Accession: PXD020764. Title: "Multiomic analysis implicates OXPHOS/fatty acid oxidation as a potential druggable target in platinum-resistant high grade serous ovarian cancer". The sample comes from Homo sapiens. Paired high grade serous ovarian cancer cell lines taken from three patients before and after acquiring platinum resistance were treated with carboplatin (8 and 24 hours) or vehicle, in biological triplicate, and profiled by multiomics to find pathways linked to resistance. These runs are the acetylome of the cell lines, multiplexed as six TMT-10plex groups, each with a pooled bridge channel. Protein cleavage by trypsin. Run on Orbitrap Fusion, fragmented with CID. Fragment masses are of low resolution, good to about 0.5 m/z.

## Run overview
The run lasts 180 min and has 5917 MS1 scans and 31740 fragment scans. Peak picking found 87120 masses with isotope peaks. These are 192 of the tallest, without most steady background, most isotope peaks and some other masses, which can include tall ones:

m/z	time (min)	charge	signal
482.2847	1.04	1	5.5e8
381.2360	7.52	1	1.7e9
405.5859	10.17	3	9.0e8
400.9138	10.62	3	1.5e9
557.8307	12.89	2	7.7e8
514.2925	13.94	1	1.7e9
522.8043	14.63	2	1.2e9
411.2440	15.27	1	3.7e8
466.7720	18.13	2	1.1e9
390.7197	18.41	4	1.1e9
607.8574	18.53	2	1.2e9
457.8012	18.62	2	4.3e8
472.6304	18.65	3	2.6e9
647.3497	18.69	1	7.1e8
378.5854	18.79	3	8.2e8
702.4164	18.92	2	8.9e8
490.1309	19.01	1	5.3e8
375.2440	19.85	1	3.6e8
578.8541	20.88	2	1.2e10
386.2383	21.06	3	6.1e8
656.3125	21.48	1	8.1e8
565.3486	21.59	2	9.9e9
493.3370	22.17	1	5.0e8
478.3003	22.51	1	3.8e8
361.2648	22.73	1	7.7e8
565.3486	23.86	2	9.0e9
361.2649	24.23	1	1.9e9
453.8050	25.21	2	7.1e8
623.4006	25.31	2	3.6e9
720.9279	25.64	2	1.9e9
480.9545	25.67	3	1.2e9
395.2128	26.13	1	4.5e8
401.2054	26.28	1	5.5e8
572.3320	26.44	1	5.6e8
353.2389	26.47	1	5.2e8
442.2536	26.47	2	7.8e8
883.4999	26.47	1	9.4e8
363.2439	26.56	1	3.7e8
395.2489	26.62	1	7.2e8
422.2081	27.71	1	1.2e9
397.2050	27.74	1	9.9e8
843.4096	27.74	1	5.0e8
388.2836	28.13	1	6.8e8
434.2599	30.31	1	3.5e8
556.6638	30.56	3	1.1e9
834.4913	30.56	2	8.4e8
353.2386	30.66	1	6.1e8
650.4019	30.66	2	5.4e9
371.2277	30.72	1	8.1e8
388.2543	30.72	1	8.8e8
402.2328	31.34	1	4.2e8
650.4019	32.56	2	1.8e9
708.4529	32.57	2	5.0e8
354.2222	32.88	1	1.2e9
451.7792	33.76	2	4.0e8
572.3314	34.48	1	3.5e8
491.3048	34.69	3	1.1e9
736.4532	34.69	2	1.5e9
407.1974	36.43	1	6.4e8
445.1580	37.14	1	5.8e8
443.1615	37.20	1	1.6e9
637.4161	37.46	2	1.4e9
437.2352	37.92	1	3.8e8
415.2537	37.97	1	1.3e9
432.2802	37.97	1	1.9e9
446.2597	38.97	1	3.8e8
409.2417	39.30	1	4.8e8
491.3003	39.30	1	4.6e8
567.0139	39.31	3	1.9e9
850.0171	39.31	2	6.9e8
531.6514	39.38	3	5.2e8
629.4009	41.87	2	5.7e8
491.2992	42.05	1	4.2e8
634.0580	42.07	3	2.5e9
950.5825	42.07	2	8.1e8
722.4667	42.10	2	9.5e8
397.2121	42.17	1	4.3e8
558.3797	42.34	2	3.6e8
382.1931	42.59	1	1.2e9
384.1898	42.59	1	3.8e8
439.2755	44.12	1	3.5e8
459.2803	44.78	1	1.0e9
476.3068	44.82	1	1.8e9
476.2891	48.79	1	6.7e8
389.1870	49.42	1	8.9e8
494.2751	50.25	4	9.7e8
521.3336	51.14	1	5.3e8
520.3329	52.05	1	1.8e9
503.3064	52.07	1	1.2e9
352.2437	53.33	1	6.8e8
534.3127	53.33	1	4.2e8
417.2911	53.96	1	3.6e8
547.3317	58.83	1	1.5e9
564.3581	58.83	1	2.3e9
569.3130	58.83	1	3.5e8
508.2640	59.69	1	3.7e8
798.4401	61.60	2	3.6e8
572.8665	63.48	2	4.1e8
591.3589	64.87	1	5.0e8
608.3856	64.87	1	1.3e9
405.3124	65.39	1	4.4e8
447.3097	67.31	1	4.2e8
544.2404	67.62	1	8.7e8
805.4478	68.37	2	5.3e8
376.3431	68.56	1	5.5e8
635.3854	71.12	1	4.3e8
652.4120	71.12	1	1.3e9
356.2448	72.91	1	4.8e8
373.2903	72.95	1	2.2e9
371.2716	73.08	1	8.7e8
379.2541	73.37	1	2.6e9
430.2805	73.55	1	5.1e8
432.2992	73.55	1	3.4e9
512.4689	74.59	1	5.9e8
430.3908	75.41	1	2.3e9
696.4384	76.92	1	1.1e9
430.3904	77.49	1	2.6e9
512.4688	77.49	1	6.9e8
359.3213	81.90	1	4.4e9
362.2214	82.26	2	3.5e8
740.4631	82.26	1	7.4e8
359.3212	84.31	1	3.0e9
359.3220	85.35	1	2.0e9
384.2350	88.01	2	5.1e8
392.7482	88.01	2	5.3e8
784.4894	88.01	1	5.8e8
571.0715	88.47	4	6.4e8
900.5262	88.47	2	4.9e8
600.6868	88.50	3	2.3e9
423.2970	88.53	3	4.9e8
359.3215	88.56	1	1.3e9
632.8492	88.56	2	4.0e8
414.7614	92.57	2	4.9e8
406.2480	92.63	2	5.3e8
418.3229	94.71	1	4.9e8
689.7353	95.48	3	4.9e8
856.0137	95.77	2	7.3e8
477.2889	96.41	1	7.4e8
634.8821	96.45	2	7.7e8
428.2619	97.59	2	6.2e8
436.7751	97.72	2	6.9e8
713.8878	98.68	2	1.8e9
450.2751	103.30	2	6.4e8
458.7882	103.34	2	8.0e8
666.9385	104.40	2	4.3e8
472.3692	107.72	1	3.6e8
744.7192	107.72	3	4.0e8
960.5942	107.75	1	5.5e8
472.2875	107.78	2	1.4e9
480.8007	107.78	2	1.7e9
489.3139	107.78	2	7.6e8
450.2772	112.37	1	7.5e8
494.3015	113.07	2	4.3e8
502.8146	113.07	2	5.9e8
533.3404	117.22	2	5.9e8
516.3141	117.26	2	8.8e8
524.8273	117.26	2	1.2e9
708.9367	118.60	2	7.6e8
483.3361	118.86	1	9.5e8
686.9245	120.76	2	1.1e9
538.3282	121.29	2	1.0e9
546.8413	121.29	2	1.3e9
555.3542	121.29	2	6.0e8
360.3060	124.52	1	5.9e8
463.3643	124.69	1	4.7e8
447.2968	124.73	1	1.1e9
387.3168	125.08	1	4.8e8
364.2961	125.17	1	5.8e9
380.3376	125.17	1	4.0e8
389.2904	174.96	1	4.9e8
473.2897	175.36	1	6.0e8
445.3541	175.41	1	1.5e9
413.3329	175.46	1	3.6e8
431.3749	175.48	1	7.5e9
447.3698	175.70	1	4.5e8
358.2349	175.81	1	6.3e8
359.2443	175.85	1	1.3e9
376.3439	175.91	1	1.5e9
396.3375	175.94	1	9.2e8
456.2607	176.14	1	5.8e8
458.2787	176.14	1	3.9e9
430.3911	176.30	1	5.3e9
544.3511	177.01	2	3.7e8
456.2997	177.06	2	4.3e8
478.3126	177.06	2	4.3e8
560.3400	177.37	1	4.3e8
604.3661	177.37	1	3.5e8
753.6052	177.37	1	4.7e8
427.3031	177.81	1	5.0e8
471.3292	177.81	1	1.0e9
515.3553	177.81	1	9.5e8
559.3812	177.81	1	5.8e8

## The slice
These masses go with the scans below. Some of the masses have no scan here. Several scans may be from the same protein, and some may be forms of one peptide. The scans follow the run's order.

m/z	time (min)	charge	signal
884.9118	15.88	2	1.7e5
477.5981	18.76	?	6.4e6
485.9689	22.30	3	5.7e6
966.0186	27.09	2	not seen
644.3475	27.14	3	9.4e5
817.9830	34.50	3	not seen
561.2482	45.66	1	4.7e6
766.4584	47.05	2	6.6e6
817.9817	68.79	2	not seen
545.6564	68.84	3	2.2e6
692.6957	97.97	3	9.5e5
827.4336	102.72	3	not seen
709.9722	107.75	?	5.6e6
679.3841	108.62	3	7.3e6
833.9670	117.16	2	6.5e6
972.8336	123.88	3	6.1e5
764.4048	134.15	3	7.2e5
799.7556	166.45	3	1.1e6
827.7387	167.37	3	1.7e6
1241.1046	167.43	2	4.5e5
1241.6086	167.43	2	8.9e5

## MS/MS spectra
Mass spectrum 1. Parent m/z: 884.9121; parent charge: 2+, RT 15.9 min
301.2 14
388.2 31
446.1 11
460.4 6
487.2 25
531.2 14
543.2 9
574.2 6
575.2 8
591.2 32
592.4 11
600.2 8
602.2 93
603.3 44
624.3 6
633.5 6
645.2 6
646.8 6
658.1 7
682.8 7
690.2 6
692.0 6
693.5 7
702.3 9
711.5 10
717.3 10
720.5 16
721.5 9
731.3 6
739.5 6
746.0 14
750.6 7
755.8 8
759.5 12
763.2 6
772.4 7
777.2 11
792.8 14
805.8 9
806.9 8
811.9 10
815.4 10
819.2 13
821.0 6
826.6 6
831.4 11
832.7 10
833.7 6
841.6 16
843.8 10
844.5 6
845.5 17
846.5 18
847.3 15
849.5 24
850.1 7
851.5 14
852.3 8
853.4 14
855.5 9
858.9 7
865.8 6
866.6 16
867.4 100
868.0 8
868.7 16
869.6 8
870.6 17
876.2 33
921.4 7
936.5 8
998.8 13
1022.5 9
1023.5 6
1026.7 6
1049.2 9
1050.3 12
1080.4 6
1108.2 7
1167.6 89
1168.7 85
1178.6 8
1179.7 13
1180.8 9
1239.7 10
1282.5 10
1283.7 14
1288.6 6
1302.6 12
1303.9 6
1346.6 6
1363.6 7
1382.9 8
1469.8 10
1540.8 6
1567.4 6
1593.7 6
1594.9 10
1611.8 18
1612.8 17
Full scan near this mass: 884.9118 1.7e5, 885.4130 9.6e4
Proposed sequence: [TMT6plex]-ASVDSGSSEEQGGSSR
Reliability: 0.99
Not ruled out: -
Identified fragments:
301.2,b1
388.2,b2
446.1,y5-NH3
487.2,b3
591.2,y6
602.2,b4
603.3,b4 isotope
702.3,y7-H2O
720.5,y7
721.5,y7 isotope
815.4,b7-H2O
831.4,y8-H2O
849.5,y8
876.2,prec-H2O^2
936.5,y9
1080.4,y11
1167.6,y12
1178.6,b10
1282.5,y13
1288.6,b11-H2O
1346.6,b12-NH3

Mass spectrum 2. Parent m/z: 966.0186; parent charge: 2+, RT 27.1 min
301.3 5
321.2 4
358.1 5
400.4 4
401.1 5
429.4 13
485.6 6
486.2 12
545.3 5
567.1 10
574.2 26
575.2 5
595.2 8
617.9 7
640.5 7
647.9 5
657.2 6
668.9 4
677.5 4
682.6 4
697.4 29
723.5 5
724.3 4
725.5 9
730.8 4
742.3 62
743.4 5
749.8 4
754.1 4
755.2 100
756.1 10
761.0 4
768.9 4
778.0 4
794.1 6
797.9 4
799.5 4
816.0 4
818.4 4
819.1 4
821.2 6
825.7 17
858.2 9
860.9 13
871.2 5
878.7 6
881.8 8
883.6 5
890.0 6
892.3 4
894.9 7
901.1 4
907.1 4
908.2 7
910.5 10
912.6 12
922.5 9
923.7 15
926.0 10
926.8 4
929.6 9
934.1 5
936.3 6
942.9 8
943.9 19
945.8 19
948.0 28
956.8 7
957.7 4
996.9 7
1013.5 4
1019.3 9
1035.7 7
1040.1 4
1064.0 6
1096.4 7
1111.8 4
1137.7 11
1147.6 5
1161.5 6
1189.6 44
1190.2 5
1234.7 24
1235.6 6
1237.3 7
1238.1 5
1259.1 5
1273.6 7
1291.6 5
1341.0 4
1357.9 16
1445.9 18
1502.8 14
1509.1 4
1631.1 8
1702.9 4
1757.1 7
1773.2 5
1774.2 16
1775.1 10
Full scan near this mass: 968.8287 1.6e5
Proposed sequence: [TMT6plex]-AGAGPGGPPQK[Acetyl]PAPSSQR
Reliability: 0.99
Not ruled out: -
Identified fragments:
301.3,b1
429.4,b3
486.2,b4
574.2,y5
575.2,y5 isotope
617.9,y11^2
640.5,b6
697.4,b7
723.5,y14^2
725.5,y7-NH3
742.3,y7
743.4,y7 isotope
816.0,y17^2
912.6,y8
1137.7,y10
1189.6,b11
1234.7,y11
1235.6,y11 isotope
1291.6,y12
1357.9,b13
1445.9,y14
1502.8,y15
1631.1,y17
1757.1,b17

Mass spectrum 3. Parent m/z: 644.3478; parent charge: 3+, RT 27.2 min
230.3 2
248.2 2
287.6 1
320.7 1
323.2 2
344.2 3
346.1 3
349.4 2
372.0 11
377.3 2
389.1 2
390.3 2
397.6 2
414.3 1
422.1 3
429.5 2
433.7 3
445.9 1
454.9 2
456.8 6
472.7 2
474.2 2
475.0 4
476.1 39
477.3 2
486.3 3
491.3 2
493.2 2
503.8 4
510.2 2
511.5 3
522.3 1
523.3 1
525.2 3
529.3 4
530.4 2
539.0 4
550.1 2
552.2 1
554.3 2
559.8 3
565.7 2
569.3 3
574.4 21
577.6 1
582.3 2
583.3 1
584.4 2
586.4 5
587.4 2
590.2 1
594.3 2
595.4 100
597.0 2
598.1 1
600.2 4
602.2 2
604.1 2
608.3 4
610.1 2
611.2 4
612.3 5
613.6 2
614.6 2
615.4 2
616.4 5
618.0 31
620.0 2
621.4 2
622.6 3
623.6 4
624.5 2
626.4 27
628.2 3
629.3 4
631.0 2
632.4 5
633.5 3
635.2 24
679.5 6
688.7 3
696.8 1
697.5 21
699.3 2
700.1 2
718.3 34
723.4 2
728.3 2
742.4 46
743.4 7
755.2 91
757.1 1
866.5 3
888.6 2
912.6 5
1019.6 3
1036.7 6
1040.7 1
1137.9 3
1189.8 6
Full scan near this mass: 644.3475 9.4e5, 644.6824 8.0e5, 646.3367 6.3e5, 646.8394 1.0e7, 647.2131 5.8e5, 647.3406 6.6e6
The same neutral mass as scan 2, at another charge and at about the same time. Shared peaks include that scan's b3, b4, b7, b11, y5, y7, y8 and y11^2.
Proposed sequence: [TMT6plex]-AGAGPGGPPQK[Acetyl]PAPSSQR
Reliability: 0.99
Not ruled out: -
Identified fragments:
372.0,y7^2
390.3,y3
429.5,b3
456.8,y8^2
486.3,b4
574.4,y5
595.4,b11^2
618.0,y11^2
635.2,b12-H2O^2
697.5,b7
742.4,y7
743.4,y7 isotope
912.6,y8
1189.8,b11

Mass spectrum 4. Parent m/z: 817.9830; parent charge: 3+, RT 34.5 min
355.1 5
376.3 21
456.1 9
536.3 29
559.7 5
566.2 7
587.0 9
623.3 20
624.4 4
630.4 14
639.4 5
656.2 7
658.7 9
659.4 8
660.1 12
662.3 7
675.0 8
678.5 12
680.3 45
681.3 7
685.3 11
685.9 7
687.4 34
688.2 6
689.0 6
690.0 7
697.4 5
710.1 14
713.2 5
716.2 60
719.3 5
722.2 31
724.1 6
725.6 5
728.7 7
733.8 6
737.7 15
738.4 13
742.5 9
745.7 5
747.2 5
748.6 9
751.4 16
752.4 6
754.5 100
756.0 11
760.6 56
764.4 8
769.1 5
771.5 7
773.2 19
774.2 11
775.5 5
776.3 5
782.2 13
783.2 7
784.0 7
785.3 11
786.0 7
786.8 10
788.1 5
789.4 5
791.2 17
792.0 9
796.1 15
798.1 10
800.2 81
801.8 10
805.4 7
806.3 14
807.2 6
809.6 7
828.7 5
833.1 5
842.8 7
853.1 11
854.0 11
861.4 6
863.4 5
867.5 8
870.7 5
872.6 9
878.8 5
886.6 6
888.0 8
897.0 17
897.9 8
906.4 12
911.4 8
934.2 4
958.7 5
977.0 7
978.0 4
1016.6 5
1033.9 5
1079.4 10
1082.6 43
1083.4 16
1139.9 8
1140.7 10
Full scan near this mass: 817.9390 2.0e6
Proposed sequence: [Acetyl]-MDPNC[Carbamidomethyl]SC[Carbamidomethyl]ATGGSC[Carbamidomethyl]TC[Carbamidomethyl]AGSC[Carbamidomethyl]K[TMT6plex]
Reliability: 0.99
Not ruled out: -
Identified fragments:
376.3,y1
456.1,y6^2
536.3,y2
623.3,y3
624.4,y3 isotope
630.4,y9^2
658.7,y10^2
660.1,b5
662.3,y4-H2O
680.3,y4
681.3,y4 isotope
687.4,y11^2
737.7,y12^2
747.2,b6
751.4,y5
752.4,y5 isotope
773.2,y13^2
897.0,y15^2
906.4,b17-H2O^2
911.4,y6
1033.9,y17^2
1079.4,b9
1082.6,y18^2
1139.9,y19^2

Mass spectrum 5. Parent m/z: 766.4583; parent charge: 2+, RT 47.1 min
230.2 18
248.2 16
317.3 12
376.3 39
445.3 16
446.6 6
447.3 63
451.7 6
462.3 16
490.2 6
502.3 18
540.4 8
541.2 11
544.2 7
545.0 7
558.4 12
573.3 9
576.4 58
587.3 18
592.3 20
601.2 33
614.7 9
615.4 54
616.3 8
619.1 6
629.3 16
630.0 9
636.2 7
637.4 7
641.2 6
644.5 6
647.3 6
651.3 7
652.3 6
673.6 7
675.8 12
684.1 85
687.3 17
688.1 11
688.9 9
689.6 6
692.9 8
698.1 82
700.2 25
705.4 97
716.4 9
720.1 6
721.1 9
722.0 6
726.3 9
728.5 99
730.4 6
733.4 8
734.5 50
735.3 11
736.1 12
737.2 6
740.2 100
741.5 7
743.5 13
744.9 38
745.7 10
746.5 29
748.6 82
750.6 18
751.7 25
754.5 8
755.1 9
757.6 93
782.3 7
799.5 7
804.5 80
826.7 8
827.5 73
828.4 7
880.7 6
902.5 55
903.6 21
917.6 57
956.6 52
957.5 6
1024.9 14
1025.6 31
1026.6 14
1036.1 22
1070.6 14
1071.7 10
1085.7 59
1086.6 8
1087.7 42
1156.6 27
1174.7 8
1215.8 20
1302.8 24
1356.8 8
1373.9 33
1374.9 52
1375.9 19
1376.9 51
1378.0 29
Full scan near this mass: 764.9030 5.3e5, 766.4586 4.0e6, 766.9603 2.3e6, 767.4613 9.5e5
Proposed sequence: [TMT6plex]-SQK[Acetyl]LVEEAK[TMT6plex]
Reliability: 0.99
Not ruled out: -
Identified fragments:
317.3,b1
376.3,y1
445.3,b2
447.3,y2
558.4,y3-H2O
576.4,y3
587.3,a3
615.4,b3
616.3,b3 isotope
705.4,y4
728.5,b4
757.6,prec-H2O^2
799.5,a5
804.5,y5
827.5,b5
828.4,b5 isotope
917.6,y6
956.6,b6
957.5,b6 isotope
1085.7,b7
1086.6,b7 isotope
1087.7,y7
1156.6,b8
1215.8,y8

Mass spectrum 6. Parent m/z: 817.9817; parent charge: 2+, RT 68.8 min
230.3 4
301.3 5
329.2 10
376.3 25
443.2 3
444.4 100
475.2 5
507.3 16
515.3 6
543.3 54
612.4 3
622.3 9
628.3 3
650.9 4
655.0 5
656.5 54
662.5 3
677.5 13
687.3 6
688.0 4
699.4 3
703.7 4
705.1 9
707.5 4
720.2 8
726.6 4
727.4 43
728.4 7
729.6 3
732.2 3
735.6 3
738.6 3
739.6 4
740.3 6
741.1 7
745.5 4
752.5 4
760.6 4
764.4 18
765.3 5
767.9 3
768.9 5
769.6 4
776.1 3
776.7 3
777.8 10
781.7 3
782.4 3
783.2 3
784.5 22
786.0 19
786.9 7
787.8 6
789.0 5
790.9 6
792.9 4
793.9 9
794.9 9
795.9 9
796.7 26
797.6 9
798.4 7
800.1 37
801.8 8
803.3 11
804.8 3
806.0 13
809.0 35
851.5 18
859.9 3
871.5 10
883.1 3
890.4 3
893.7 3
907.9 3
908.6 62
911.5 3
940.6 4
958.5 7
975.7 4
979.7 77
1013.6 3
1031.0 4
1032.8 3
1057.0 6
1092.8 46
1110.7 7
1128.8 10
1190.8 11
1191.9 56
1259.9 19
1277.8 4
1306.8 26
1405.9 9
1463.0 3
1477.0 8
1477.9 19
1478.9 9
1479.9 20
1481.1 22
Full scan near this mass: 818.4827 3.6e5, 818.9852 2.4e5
Proposed sequence: [TMT6plex]-VDVIAGSSK[Acetyl]MK[TMT6plex]
Reliability: 0.99
Not ruled out: -
Identified fragments:
301.3,a1
329.2,b1
376.3,y1
444.4,b2
507.3,y2
515.3,a3
543.3,b3
656.5,b4
677.5,y3
727.4,b5
728.4,b5 isotope
764.4,y4
765.3,y4 isotope
784.5,b6
809.0,prec-H2O^2
851.5,y5
871.5,b7
908.6,y6
940.6,b8-H2O
958.5,b8
979.7,y7
1092.8,y8
1110.7,b9-H2O
1128.8,b9
1191.9,y9
1259.9,b10
1306.8,y10

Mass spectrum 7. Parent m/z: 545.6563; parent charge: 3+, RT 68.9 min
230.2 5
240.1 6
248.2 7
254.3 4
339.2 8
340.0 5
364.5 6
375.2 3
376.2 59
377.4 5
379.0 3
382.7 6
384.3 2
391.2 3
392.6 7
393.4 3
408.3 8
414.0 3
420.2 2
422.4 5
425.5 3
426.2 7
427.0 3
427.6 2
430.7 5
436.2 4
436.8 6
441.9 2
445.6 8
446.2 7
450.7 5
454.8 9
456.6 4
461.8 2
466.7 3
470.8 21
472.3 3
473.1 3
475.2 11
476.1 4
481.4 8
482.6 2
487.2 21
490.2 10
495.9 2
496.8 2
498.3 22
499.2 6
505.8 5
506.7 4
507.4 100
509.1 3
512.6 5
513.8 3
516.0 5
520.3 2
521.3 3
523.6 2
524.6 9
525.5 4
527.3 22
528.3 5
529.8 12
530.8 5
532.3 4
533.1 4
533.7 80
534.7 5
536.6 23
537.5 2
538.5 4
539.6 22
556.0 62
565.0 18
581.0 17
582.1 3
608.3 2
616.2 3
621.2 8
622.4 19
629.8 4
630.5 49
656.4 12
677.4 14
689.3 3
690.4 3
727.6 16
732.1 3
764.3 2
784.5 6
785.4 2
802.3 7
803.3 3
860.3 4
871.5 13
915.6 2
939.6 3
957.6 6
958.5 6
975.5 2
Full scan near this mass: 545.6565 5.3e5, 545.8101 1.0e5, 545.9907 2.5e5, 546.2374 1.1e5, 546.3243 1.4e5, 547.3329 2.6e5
Same neutral mass as scan 6, at another charge and at about the same time. The peaks in common include scan 6's b4, b5, b6, b7, y1, y2 and y3.
Proposed sequence: [TMT6plex]-VDVIAGSSK[Acetyl]MK[TMT6plex]
Reliability: 0.99
Not ruled out: -
Identified fragments:
339.2,y3^2
376.2,y1
377.4,y1 isotope
454.8,y6^2
470.8,b8-H2O^2
490.2,y7^2 or y2-NH3
507.4,y2
539.6,prec-H2O^3
556.0,b9-H2O^2
565.0,b9^2
630.5,b10^2
656.4,b4
677.4,y3
727.6,b5
784.5,b6
785.4,b6 isotope
871.5,b7

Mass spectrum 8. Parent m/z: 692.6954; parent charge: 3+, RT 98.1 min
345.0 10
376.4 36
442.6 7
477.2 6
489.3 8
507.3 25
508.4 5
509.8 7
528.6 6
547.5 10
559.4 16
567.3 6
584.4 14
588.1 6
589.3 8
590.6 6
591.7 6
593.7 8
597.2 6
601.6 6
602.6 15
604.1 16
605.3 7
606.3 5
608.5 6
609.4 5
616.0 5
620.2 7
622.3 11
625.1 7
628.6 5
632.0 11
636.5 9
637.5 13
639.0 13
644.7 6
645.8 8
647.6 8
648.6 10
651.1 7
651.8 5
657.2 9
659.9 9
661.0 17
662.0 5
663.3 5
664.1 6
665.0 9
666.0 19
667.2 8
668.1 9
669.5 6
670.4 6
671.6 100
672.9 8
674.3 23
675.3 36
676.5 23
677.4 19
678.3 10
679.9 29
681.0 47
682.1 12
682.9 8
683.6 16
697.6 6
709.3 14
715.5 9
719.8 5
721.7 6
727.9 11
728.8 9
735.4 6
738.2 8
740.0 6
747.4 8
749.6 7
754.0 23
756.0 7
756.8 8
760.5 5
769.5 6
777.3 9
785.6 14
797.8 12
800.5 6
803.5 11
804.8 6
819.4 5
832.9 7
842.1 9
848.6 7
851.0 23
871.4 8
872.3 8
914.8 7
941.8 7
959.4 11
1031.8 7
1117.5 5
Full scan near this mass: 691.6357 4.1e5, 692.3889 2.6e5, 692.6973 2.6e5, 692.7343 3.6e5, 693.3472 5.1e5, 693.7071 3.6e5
Proposed sequence: [TMT6plex]-NEGVIEFVSYSDMK[TMT6plex]
Reliability: 0.90
Not ruled out: -
Identified fragments:
376.4,y1
507.3,y2
508.4,y2 isotope
559.4,b8^2
622.3,y3
668.1,y9^2
675.3,b10-H2O^2
709.3,y4
727.9,b11^2
785.6,b12^2
842.1,b13-H2O^2
851.0,b13^2
871.4,b6
959.4,y6
1117.5,b8

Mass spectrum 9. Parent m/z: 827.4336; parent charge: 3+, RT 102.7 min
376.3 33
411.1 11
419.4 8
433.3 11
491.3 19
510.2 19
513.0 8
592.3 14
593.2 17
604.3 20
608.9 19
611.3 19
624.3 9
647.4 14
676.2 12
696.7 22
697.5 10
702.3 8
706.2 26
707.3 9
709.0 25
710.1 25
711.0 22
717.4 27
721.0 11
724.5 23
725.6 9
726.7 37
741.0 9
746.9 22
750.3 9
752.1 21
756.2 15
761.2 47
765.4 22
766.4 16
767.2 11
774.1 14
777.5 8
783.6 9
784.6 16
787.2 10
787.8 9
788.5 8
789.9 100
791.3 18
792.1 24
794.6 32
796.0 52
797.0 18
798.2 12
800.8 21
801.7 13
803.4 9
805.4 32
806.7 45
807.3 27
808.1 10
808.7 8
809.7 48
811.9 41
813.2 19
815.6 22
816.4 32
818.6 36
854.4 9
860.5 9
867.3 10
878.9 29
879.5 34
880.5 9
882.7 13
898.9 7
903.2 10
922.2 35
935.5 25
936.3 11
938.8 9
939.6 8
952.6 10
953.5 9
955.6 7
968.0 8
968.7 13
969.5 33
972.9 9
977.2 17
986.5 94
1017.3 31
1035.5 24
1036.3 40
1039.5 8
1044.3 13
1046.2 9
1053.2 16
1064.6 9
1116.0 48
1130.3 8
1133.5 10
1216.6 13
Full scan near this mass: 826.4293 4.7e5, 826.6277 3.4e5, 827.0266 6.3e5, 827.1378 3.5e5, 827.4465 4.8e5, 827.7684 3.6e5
Proposed sequence: [Acetyl]-AHC[Carbamidomethyl]VTLVQLSISC[Carbamidomethyl]DHLIDK[TMT6plex]
Reliability: 0.99
Not ruled out: -
Identified fragments:
376.3,y1
411.1,b3
491.3,y2
510.2,b4
593.2,b5-H2O
604.3,y3
611.3,b5
676.2,b12^2
709.0,y10^2
717.4,y4
765.4,y11^2
789.9,y18^3
854.4,y5
878.9,y13^2
935.5,y14^2
969.5,y6
986.5,y15^2 or b17-H2O^2
1035.5,y16^2
1053.2,b18^2
1064.6,b9
1116.0,y17^2
1216.6,y8

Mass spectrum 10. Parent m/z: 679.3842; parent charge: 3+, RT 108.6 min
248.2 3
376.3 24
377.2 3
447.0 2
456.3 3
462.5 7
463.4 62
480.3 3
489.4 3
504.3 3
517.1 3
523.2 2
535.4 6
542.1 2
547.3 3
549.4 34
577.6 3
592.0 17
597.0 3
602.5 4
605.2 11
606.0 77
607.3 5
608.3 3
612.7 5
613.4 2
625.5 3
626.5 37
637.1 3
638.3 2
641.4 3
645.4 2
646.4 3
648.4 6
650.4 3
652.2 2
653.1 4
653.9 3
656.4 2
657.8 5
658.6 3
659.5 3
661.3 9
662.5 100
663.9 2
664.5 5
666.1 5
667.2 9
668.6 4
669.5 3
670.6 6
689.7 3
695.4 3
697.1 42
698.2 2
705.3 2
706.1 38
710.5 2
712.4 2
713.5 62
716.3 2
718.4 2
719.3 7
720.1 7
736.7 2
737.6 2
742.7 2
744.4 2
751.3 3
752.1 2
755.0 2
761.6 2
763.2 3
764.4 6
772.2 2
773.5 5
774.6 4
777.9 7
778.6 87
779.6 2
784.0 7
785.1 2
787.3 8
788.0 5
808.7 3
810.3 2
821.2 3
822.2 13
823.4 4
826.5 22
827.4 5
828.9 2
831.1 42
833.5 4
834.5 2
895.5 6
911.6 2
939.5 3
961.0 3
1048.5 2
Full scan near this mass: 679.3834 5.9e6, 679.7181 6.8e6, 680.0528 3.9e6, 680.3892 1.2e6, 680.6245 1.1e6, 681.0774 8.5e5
Proposed sequence: [TMT6plex]-HFPSVNWLISYSK[TMT6plex]
Reliability: 0.99
Not ruled out: -
Identified fragments:
376.3,y1
377.2,y1 isotope
463.4,y2
549.4,b7^2
606.0,b8^2
626.5,y3
661.3,y9-H2O^2 or y9-NH3^2
662.5,b9^2
697.1,b10-H2O^2
706.1,b10^2
713.5,y4
778.6,b11-H2O^2
822.2,b12-H2O^2
826.5,y5
827.4,y5 isotope
831.1,b12^2
911.6,b6

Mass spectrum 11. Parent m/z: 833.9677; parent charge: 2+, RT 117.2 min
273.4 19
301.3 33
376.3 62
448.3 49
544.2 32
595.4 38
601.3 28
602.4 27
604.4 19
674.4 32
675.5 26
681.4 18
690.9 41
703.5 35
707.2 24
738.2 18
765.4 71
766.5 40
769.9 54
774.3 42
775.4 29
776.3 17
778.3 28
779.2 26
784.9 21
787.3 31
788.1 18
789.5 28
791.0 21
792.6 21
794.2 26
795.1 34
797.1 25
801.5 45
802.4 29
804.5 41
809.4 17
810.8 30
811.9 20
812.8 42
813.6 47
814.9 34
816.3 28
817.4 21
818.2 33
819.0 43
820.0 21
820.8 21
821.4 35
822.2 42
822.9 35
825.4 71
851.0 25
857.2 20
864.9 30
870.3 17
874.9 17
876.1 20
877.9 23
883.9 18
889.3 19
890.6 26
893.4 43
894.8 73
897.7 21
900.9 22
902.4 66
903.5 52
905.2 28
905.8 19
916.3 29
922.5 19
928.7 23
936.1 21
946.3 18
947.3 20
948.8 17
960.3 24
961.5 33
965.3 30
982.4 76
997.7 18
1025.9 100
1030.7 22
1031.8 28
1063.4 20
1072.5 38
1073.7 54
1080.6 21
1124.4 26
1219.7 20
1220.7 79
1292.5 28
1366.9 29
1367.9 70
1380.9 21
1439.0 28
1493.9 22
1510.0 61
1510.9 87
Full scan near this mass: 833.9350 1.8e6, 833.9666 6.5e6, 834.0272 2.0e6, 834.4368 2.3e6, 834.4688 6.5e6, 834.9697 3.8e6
Proposed sequence: [TMT6plex]-AFFK[Acetyl]GAWSNVLR
Reliability: 0.99
Not ruled out: -
Identified fragments:
301.3,b1
448.3,b2
595.4,b3
765.4,b4
766.5,b4 isotope
774.3,y6
893.4,b6
902.4,y8
1072.5,y9
1219.7,y10

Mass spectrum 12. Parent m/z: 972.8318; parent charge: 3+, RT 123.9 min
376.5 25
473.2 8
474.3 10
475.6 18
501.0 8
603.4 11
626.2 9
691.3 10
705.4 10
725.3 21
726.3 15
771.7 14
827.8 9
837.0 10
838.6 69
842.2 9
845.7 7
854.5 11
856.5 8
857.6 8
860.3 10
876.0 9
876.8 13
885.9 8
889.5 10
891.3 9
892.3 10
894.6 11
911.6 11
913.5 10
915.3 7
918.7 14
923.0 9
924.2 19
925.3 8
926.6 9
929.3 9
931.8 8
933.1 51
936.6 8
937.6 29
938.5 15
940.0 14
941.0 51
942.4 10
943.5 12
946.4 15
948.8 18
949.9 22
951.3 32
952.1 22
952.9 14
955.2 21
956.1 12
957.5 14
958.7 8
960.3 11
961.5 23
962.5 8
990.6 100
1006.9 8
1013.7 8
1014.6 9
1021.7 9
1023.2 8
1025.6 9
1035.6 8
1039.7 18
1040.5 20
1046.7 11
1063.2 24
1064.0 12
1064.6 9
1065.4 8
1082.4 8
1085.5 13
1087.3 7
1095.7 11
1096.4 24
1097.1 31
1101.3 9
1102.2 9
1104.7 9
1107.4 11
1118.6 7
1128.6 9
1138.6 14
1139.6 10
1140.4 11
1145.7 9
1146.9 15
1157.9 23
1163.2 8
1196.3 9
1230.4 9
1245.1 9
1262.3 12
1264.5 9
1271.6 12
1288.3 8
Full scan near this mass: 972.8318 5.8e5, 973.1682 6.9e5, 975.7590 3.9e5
Proposed sequence: [TMT6plex]-AVELLGDIVQNC[Carbamidomethyl]SLEDSQIEK[Acetyl]ER
Reliability: 0.35
Not ruled out: -
Identified fragments:
474.3,y3
603.4,y4
691.3,b11^2
771.7,b12^2
889.5,y14^2
913.5,y7-H2O
1040.5,b8
1046.7,y8
1101.3,b18^2
1157.9,b19^2

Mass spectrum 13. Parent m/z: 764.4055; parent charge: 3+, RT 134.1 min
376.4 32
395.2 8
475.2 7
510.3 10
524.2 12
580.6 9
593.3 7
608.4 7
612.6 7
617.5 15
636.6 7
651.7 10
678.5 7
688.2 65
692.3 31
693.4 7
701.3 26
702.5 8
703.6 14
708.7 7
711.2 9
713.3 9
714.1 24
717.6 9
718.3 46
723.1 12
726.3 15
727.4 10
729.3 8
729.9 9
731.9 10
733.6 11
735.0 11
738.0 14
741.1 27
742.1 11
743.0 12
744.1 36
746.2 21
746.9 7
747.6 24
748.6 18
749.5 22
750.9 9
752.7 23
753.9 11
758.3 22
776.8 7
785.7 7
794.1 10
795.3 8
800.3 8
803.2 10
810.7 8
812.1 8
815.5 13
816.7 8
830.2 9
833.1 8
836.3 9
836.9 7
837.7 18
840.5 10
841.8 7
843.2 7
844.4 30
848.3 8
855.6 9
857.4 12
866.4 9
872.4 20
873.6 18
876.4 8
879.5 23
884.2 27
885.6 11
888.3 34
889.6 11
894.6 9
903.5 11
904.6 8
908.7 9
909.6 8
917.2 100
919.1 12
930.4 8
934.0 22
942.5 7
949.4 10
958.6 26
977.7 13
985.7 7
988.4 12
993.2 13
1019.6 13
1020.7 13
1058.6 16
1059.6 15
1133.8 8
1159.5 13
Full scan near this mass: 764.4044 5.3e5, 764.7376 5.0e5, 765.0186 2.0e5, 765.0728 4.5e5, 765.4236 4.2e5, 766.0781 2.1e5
Proposed sequence: [TMT6plex]-SLYVPVMITWNPHWYR
Reliability: 0.99
Not ruled out: -
Identified fragments:
524.2,y3
593.3,b3
608.4,b9-H2O^2
617.5,b9^2
636.6,y9^2
692.3,b4
702.5,y10^2
758.3,y5
800.3,y12^2
872.4,y6
888.3,b6
977.7,b14^2
1019.6,b7
1159.5,y8

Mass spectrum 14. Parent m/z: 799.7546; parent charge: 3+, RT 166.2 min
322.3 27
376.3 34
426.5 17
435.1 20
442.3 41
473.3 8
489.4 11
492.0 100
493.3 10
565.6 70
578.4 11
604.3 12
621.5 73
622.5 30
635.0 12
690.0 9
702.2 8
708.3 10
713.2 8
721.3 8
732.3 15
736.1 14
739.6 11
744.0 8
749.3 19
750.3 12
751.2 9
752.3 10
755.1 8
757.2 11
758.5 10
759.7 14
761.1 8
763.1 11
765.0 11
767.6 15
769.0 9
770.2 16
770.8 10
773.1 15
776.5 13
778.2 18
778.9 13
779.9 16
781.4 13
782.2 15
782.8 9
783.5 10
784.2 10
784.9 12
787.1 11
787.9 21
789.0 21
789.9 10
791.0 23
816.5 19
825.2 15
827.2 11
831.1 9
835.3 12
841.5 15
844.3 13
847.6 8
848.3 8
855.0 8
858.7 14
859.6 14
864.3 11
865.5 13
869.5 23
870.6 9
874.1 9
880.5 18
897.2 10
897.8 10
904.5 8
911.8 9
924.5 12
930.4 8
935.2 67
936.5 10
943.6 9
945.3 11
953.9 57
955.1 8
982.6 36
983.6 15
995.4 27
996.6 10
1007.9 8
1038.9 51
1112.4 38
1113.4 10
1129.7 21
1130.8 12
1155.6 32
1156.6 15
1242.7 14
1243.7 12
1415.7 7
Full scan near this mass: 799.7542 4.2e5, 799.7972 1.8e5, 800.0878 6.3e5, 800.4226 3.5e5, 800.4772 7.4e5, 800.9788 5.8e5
Proposed sequence: [TMT6plex]-VLPGSSVLFLC[Carbamidomethyl]DMQEK[Acetyl]FR
Reliability: 0.99
Not ruled out: -
Identified fragments:
322.3,y2
442.3,b2
492.0,y3 or b8^2
565.6,b9^2
578.4,b4-H2O or y8^2
604.3,y4-NH3
621.5,y4
622.5,y4 isotope
635.0,y9^2
702.2,b11^2
708.3,y10^2
749.3,y5
750.3,y5 isotope
759.7,b12^2
765.0,y11^2
825.2,b13^2
869.5,b7
870.6,b7 isotope
880.5,y6
953.9,b15^2
982.6,b8
983.6,b8 isotope
995.4,y7
996.6,y7 isotope
1038.9,b16^2
1112.4,b17^2
1129.7,b9
1130.8,b9 isotope
1155.6,y8
1156.6,y8 isotope
1242.7,b10
1243.7,b10 isotope
1415.7,y10

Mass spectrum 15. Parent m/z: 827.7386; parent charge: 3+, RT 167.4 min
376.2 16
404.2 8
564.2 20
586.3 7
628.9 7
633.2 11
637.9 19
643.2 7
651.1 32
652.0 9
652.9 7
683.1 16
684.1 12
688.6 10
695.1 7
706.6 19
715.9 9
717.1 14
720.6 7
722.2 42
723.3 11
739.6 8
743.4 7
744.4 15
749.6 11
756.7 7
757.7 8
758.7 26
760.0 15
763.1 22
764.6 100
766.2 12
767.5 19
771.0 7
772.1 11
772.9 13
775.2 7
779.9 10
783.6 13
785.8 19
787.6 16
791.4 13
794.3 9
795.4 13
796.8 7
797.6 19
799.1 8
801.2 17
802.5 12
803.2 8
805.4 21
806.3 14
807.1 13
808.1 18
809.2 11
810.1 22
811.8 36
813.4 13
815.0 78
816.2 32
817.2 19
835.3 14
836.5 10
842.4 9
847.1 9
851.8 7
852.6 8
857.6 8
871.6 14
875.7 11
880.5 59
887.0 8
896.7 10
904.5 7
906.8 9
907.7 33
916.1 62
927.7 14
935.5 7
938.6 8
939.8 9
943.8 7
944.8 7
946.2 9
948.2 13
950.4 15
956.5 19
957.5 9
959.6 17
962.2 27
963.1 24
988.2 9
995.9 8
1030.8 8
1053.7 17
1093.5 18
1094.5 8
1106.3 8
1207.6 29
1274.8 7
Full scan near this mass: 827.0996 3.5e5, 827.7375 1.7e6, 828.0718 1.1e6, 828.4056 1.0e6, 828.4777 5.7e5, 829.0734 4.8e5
Proposed sequence: [TMT6plex]-C[Carbamidomethyl]WFLAWNPAGTLLASC[Carbamidomethyl]GGDR
Reliability: 0.99
Not ruled out: -
Identified fragments:
404.2,y4
564.2,y5
628.9,y13-H2O^2
633.2,y6-H2O
637.9,y13^2
651.1,y6
652.0,y6 isotope
695.1,y14^2
717.1,b10^2
722.2,y7
767.5,b11^2
835.3,y8
916.1,b14^2
959.6,b15^2
1093.5,b6
1094.5,b6 isotope
1106.3,y11
1207.6,b7

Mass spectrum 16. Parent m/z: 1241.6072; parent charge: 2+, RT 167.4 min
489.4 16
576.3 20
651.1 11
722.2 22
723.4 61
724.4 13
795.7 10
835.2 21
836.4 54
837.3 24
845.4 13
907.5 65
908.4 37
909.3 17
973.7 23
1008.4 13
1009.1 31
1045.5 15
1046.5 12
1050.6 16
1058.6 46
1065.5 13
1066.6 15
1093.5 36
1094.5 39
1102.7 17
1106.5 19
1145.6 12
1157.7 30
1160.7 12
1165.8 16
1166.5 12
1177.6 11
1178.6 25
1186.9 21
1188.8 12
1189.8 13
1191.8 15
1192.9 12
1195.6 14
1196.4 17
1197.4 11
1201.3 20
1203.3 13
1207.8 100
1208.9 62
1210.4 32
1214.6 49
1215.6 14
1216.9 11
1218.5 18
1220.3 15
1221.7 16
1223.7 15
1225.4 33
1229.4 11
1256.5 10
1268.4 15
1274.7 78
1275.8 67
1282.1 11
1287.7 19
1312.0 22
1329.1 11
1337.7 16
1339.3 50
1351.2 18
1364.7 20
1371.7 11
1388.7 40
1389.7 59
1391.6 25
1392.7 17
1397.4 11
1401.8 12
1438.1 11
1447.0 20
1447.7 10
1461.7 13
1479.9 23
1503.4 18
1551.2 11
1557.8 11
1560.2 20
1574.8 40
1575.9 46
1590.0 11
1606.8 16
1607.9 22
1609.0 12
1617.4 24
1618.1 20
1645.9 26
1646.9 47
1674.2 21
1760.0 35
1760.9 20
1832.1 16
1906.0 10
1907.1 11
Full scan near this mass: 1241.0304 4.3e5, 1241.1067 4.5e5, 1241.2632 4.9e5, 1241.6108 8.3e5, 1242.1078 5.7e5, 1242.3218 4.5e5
Proposed sequence: [TMT6plex]-C[Carbamidomethyl]WFLAWNPAGTLLASC[Carbamidomethyl]GGDR selected as M+1
Reliability: 0.99
Not ruled out: -
Identified fragments:
576.3,b2
722.2,y7
723.4,b3
724.4,b3 isotope
836.4,b4
837.3,b4 isotope
907.5,b5
908.4,b5 isotope
1065.5,a6
1093.5,b6
1106.5,y11
1177.6,y12
1207.8,b7
1208.9,b7 isotope
1274.7,y13
1275.8,y13 isotope
1287.7,b8-NH3
1388.7,y14
1574.8,y15
1575.9,y15 isotope
1645.9,y16
1646.9,b12
1760.0,b13
1760.9,b13 isotope
1906.0,y18
1907.1,y18 isotope

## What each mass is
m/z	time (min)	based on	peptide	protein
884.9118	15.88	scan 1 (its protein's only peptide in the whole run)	[TMT6plex]-ASVDSGSSEEQGGSSR	PIGR (rests on one peptide)
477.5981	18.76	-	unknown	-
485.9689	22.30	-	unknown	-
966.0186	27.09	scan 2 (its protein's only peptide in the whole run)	[TMT6plex]-AGAGPGGPPQK[Acetyl]PAPSSQR	UTP18 (rests on one peptide)
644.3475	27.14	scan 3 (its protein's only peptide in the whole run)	[TMT6plex]-AGAGPGGPPQK[Acetyl]PAPSSQR	UTP18 (rests on one peptide)
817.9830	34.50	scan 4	[Acetyl]-MDPNC[Carbamidomethyl]SC[Carbamidomethyl]ATGGSC[Carbamidomethyl]TC[Carbamidomethyl]AGSC[Carbamidomethyl]K[TMT6plex]	MT1E
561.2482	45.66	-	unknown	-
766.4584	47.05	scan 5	[TMT6plex]-SQK[Acetyl]LVEEAK[TMT6plex]	GRPEL1
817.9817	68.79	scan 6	[TMT6plex]-VDVIAGSSK[Acetyl]MK[TMT6plex]	BRD4
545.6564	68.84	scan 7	[TMT6plex]-VDVIAGSSK[Acetyl]MK[TMT6plex]	BRD4
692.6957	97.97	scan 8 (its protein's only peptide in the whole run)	[TMT6plex]-NEGVIEFVSYSDMK[TMT6plex]	SRSF4 (rests on one peptide)
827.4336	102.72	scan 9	[Acetyl]-AHC[Carbamidomethyl]VTLVQLSISC[Carbamidomethyl]DHLIDK[TMT6plex]	CPNE1
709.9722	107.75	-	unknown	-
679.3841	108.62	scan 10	[TMT6plex]-HFPSVNWLISYSK[TMT6plex]	ATP6V1A
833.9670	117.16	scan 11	[TMT6plex]-AFFK[Acetyl]GAWSNVLR	SLC25A5 (or a close relative)
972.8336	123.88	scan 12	[TMT6plex]-AVELLGDIVQNC[Carbamidomethyl]SLEDSQIEK[Acetyl]ER (only a guess)	UQCRC1, if the peptide is right
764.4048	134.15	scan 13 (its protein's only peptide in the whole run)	[TMT6plex]-SLYVPVMITWNPHWYR	PEG10 (rests on one peptide)
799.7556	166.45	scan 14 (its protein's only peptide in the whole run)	[TMT6plex]-VLPGSSVLFLC[Carbamidomethyl]DMQEK[Acetyl]FR	ISOC2 (rests on one peptide)
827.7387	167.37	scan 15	[TMT6plex]-C[Carbamidomethyl]WFLAWNPAGTLLASC[Carbamidomethyl]GGDR	CIAO1
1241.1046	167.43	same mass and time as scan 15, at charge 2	[TMT6plex]-C[Carbamidomethyl]WFLAWNPAGTLLASC[Carbamidomethyl]GGDR	CIAO1
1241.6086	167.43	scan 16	[TMT6plex]-C[Carbamidomethyl]WFLAWNPAGTLLASC[Carbamidomethyl]GGDR selected as M+1	CIAO1